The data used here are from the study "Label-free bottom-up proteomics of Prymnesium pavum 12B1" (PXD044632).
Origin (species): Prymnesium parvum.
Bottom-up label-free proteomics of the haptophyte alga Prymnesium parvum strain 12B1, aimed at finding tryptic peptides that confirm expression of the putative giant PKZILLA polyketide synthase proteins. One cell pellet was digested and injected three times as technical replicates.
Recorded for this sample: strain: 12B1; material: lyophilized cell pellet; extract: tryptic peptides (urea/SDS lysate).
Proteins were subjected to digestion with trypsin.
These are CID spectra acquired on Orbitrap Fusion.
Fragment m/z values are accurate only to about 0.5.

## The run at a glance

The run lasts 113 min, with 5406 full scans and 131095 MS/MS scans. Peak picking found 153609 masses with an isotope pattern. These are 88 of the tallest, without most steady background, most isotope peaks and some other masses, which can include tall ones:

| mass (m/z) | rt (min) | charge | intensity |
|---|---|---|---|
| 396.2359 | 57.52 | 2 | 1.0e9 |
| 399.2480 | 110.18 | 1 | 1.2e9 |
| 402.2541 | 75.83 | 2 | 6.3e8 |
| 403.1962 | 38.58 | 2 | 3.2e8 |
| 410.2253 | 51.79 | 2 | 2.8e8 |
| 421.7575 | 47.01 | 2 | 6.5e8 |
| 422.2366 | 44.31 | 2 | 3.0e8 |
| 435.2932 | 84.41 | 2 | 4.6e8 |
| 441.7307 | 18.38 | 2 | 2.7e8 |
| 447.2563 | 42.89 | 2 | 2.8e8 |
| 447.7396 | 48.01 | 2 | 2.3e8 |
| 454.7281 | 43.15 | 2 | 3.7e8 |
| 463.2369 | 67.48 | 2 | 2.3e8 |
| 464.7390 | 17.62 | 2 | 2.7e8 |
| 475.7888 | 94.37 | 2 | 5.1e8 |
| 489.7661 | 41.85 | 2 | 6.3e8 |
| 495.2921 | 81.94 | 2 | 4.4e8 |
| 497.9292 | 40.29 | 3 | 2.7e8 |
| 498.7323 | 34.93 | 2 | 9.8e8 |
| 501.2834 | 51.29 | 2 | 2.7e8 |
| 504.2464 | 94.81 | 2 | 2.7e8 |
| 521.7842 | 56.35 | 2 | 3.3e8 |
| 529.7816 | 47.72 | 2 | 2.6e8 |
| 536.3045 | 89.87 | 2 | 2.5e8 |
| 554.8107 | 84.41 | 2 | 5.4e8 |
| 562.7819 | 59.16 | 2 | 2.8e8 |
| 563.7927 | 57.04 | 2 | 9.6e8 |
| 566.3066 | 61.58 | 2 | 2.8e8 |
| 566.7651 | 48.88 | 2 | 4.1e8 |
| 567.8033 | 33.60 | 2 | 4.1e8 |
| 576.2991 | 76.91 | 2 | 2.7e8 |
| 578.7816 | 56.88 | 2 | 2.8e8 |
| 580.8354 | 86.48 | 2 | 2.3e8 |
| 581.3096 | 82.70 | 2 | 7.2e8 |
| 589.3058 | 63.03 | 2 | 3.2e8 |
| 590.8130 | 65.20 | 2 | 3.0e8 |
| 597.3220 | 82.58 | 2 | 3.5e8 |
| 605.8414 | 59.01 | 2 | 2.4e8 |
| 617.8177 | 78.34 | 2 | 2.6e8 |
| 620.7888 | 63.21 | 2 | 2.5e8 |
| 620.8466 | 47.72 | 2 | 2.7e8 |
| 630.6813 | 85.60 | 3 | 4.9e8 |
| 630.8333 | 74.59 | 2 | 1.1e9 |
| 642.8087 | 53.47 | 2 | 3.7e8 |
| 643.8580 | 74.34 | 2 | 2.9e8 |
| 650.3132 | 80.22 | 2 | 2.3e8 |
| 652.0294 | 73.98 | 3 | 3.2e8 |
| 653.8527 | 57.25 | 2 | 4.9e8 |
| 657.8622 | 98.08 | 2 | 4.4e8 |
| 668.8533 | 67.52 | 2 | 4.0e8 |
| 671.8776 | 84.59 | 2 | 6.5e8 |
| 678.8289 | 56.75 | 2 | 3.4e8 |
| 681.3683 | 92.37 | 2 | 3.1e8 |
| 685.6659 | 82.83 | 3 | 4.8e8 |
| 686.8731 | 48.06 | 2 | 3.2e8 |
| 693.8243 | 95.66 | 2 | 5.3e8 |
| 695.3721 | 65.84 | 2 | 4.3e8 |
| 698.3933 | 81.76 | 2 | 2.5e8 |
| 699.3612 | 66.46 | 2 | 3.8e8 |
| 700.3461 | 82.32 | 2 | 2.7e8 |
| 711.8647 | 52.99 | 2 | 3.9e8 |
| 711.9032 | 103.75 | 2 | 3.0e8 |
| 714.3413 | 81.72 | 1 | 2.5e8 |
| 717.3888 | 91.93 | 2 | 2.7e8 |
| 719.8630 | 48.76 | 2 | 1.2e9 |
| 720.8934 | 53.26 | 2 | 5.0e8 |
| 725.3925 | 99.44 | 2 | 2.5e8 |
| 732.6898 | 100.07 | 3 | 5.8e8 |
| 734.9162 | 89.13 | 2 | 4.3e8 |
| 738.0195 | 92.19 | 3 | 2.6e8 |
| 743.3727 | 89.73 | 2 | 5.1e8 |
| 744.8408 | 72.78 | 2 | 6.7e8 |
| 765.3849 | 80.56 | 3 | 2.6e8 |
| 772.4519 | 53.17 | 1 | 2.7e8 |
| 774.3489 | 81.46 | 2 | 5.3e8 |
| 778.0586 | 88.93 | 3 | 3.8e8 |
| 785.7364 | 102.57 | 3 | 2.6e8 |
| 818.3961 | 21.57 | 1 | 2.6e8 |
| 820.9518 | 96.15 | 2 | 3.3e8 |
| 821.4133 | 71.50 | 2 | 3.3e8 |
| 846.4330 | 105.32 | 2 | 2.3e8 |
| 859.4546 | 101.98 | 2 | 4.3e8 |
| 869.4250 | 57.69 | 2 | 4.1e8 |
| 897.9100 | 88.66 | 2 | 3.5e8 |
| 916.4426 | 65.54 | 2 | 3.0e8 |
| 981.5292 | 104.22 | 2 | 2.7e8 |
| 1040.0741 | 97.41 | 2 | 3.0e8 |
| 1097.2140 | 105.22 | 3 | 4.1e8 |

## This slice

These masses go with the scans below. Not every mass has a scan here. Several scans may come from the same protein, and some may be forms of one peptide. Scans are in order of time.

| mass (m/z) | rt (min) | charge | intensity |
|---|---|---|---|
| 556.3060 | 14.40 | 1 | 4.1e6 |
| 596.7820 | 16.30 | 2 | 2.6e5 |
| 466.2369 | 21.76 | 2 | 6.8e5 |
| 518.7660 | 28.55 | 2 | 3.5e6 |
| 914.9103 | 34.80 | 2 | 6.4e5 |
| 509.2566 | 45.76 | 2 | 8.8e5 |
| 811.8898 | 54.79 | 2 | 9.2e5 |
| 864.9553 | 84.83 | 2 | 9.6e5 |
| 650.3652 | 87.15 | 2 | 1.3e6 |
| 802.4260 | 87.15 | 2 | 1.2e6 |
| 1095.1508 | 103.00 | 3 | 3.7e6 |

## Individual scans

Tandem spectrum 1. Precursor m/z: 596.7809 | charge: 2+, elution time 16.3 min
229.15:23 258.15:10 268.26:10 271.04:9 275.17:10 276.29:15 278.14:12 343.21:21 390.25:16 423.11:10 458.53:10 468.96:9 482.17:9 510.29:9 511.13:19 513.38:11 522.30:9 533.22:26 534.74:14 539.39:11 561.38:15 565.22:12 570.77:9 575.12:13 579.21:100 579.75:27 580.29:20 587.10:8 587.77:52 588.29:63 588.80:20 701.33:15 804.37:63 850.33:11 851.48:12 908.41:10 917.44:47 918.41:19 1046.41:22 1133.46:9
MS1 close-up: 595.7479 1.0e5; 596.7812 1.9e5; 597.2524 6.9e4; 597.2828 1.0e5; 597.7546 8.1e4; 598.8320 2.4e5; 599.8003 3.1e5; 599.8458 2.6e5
Assignment: not identified

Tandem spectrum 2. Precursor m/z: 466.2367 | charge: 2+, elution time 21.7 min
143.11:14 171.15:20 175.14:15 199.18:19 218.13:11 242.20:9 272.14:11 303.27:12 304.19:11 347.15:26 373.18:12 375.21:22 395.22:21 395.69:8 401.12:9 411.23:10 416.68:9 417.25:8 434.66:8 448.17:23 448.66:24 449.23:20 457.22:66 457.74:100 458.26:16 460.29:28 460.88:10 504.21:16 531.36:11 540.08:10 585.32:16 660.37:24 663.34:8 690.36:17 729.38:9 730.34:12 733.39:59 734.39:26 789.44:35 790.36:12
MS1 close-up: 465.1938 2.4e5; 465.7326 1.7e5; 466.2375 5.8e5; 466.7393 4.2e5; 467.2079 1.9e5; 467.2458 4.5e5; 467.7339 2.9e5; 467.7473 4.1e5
Assignment: AAEEALEAK - 0.99
Protein: WW domain-containing protein (AB1Y20_021507, A0AB34JIV3)
Labelled peaks: b(2) (143.11) | y(2) (218.13) | b(3) (272.14) | y(3) (347.15) | a(4) (373.18) | y(7)(2+) (395.22) | b(4) (401.12) | prec-18(2+) (457.22) | y(4) (460.29) | y(5) (531.36) | b(6) (585.32) | y(6) (660.37) | y(7) (789.44) | y(7) isotope (790.36)

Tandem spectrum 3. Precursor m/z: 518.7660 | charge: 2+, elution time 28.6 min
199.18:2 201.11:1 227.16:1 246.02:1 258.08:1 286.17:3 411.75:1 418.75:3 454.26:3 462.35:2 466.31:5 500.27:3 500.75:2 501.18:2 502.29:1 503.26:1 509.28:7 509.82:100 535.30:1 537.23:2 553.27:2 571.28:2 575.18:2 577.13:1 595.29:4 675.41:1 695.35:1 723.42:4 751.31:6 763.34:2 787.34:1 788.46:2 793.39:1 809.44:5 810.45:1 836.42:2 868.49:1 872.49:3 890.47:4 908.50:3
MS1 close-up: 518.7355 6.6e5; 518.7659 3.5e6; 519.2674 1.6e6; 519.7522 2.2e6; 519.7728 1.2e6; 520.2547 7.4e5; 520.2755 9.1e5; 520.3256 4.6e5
Assignment: EALKEFGDK - 0.99
Protein: Geranylgeranyl diphosphate synthase (AB1Y20_020703, A0AB34JU98)
Labelled peaks: a(3) (286.17) | y(7)(2+) (418.75) | y(8)(2+) (454.26) | y(4) (466.31) | prec-18(2+) (509.82) | y(5) (595.29) | y(6) (723.42) | y(7) (836.42) | b(8)-18 (872.49)

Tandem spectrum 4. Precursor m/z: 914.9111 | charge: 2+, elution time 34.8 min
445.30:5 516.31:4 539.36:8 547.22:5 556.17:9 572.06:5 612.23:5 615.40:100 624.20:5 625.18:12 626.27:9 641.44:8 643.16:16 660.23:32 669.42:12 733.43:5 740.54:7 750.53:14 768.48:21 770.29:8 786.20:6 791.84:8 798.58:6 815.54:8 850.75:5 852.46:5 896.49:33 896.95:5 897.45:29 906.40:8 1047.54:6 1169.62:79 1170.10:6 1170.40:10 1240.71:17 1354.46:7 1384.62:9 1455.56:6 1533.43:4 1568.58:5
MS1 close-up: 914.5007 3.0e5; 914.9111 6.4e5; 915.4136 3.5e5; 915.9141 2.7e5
Assignment: DMGGNNAPQEQNQAINK - 0.99
Protein: ODAD1 central coiled coil region domain-containing protein (AB1Y20_019575, A0AB34JSR9)
Labelled peaks: y(4) (445.30) | y(5)-17 (556.17) | b(6)-17 (572.06) | b(7)-17 (643.16) | b(7) (660.23) | y(6)-18 (669.42) | y(15)(2+) (791.84) | y(7)-17 (798.58) | y(7) (815.54) | y(10) (1169.62) | y(11) (1240.71) | b(13) (1384.62) | b(14) (1455.56) | b(15) (1568.58)

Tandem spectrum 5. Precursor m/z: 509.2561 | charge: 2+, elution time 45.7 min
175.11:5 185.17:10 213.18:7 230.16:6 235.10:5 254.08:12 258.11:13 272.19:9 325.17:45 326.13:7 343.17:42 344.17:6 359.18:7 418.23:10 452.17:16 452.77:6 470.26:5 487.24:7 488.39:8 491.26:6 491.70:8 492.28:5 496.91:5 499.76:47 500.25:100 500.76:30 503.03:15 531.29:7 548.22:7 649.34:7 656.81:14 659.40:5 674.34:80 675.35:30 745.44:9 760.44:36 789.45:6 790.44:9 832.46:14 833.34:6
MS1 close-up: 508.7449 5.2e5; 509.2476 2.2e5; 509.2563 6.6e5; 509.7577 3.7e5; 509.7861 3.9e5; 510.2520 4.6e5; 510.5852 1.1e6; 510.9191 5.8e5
Assignment: WATQLQDR - 0.99
Protein: Uncharacterized protein (AB1Y20_019156, A0AB34JUC1)
Labelled peaks: y(1) (175.11) | a(2) (230.16) | b(2) (258.11) | y(2)-18 (272.19) | b(3) (359.18) | y(3) (418.23) | b(4)-17 (470.26) | b(4) (487.24) | prec-18(2+) (500.25) | y(4) (531.29) | y(5) (659.40) | y(6) (760.44)

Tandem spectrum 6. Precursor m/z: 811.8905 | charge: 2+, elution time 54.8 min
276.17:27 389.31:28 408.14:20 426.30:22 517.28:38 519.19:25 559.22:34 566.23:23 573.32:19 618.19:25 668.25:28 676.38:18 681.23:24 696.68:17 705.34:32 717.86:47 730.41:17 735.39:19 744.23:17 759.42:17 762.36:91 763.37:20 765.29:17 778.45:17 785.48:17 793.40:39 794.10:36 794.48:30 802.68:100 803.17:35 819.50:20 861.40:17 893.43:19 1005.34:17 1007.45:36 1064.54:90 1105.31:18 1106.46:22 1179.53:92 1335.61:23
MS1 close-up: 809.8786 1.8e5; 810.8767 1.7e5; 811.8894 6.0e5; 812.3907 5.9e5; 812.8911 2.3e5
Assignment: STVGVDGNMGSTQITR - 0.99
Protein: ODAD1 central coiled coil region domain-containing protein (AB1Y20_019575, A0AB34JSR9)
Labelled peaks: y(2) (276.17) | y(3) (389.31) | b(5)-18 (426.30) | y(4) (517.28) | b(6) (559.22) | y(5) (618.19) | y(13)(2+) (668.25) | y(6) (705.34) | y(14)(2+) (717.86) | b(8) (730.41) | y(15)-18(2+) (759.42) | y(7) (762.36) | y(7) isotope (763.37) | prec-18(2+) (802.68) | b(9) (861.40) | y(8) (893.43) | b(11) (1005.34) | y(9) (1007.45) | y(10) (1064.54) | b(12) (1106.46) | y(11) (1179.53) | y(13) (1335.61)

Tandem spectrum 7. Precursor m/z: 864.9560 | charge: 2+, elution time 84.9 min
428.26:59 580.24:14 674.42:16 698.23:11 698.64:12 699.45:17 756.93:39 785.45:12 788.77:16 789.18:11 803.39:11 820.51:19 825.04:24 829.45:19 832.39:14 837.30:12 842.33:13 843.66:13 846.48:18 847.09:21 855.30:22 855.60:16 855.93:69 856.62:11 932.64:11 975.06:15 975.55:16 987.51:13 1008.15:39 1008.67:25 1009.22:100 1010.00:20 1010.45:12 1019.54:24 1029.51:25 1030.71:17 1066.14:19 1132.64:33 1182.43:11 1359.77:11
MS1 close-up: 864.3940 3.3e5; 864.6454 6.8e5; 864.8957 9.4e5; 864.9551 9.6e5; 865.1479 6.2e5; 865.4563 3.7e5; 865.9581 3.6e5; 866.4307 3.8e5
Assignment: QLQQVLSEETIEGVR - 0.90
Protein: Uncharacterized protein (AB1Y20_019156, A0AB34JUC1)
Labelled peaks: b(5)-17 (580.24) | y(6) (674.42) | y(7)-18 (785.45) | y(7) (803.39) | prec-18(2+) (855.93) | y(8) (932.64) | y(9) (1019.54) | y(10) (1132.64) | y(12) (1359.77)

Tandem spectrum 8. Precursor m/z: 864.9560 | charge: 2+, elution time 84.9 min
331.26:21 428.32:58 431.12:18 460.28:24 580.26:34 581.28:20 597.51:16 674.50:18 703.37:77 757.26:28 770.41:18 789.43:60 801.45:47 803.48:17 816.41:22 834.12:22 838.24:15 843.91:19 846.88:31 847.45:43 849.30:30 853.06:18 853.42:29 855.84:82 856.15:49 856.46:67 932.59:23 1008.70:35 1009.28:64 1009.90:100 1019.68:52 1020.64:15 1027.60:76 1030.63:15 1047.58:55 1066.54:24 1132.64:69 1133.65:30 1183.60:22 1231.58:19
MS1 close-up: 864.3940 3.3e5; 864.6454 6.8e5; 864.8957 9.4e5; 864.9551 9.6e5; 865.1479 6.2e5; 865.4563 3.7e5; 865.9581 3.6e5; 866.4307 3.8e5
Same precursor as scan 7 and at about the same time. The peaks in common include that scan's y(6), y(7), y(8), y(9) and y(10).
Assignment: QLQQVLSEETIEGVR - 0.99
Protein: Uncharacterized protein (AB1Y20_019156, A0AB34JUC1)
Labelled peaks: y(3) (331.26) | y(4) (460.28) | b(5) (597.51) | y(6) (674.50) | y(7) (803.48) | prec-18(2+) (855.84) | y(8) (932.59) | y(9) (1019.68) | y(9) isotope (1020.64) | y(10) (1132.64) | y(10) isotope (1133.65) | y(11) (1231.58)

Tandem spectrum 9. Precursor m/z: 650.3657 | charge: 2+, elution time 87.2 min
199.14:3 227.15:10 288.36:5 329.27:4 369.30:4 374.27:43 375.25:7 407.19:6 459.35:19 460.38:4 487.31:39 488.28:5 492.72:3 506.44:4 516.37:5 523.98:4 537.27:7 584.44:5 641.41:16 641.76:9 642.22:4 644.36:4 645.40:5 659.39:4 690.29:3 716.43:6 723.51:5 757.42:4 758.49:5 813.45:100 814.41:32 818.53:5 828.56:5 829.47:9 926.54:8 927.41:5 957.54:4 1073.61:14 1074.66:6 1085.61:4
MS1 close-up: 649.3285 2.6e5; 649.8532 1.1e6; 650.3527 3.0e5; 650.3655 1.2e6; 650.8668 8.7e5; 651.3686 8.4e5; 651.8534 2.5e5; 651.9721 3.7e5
Assignment: ILFLPGPETNAK - 0.90; alternatively LLAALQLAESDR - 0.05
Different peptides fit this precursor.
Labelled peaks for the leading candidate: a(2) (199.14) | b(2) (227.15) | b(3) (374.27) | b(3) isotope (375.25) | y(8)(2+) (407.19) | a(4) (459.35) | b(4) (487.31) | b(4) isotope (488.28) | y(10)(2+) (537.27) | b(5) (584.44) | y(6) (659.39) | y(7) (716.43) | y(8) (813.45) | y(8) isotope (814.41) | y(9) (926.54) | y(9) isotope (927.41) | y(10) (1073.61) | y(10) isotope (1074.66)

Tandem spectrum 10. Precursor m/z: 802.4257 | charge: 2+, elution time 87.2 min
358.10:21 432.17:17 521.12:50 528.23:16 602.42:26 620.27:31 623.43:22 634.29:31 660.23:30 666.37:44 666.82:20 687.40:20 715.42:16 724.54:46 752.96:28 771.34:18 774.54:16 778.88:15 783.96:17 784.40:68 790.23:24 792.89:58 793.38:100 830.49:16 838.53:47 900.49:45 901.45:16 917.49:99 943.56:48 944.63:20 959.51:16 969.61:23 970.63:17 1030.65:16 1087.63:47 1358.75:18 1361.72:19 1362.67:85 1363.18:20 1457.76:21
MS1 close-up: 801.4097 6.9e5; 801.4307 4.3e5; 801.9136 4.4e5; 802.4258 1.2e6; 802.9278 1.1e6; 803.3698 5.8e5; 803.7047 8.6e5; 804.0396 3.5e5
Assignment: IQSSTGISDIDQLVK - 0.99
Protein: ODAD1 central coiled coil region domain-containing protein (AB1Y20_019575, A0AB34JSR9)
Labelled peaks: y(5) (602.42) | b(7) (687.40) | y(6) (715.42) | b(8) (774.54) | prec-18(2+) (793.38) | y(7) (830.49) | y(8)-17 (900.49) | y(8)-17 isotope (901.45) | y(8) (917.49) | y(9) (1030.65) | y(10) (1087.63) | b(13) (1358.75) | y(13) (1362.67) | b(14) (1457.76)

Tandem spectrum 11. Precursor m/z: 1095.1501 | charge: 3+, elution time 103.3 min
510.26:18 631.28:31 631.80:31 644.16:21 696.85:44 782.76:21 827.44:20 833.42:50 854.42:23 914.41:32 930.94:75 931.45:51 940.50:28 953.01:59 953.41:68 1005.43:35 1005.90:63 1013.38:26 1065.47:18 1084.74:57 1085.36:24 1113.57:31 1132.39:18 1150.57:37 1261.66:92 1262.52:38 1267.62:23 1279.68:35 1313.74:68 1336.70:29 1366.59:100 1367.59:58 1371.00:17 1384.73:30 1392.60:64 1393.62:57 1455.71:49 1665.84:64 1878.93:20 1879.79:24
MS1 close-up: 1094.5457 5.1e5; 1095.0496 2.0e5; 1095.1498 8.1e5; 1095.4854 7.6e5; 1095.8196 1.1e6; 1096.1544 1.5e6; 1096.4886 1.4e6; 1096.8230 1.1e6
Assignment: unidentified

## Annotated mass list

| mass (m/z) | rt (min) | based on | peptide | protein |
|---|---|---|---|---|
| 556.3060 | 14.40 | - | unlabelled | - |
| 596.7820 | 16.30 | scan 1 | unlabelled | - |
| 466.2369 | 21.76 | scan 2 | AAEEALEAK | WW domain-containing protein (A0AB34JIV3) |
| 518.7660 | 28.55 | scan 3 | EALKEFGDK | Geranylgeranyl diphosphate synthase (A0AB34JU98) |
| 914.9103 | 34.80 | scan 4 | DMGGNNAPQEQNQAINK | ODAD1 central coiled coil region domain-containing protein (A0AB34JSR9) |
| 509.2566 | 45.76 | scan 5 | WATQLQDR | Uncharacterized protein (A0AB34JUC1) |
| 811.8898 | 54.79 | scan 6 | STVGVDGNMGSTQITR | ODAD1 central coiled coil region domain-containing protein (A0AB34JSR9) |
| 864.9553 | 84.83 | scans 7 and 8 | QLQQVLSEETIEGVR | Uncharacterized protein (A0AB34JUC1) |
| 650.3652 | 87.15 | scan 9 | ILFLPGPETNAK | - |
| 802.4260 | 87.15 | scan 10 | IQSSTGISDIDQLVK | ODAD1 central coiled coil region domain-containing protein (A0AB34JSR9) |
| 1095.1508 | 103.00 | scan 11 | unlabelled | - |

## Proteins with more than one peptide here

- Scans 4, 6 and 10: 3 peptides of ODAD1 central coiled coil region domain-containing protein (AB1Y20_019575, A0AB34JSR9). These scans cover residues 68-83, 122-138 and 311-325 of its 556 residues.
- Scans 5, 7 and 8: 2 peptides of Uncharacterized protein (AB1Y20_019156, A0AB34JUC1). These scans cover residues 151-165 and 994-1001 of its 1278 residues.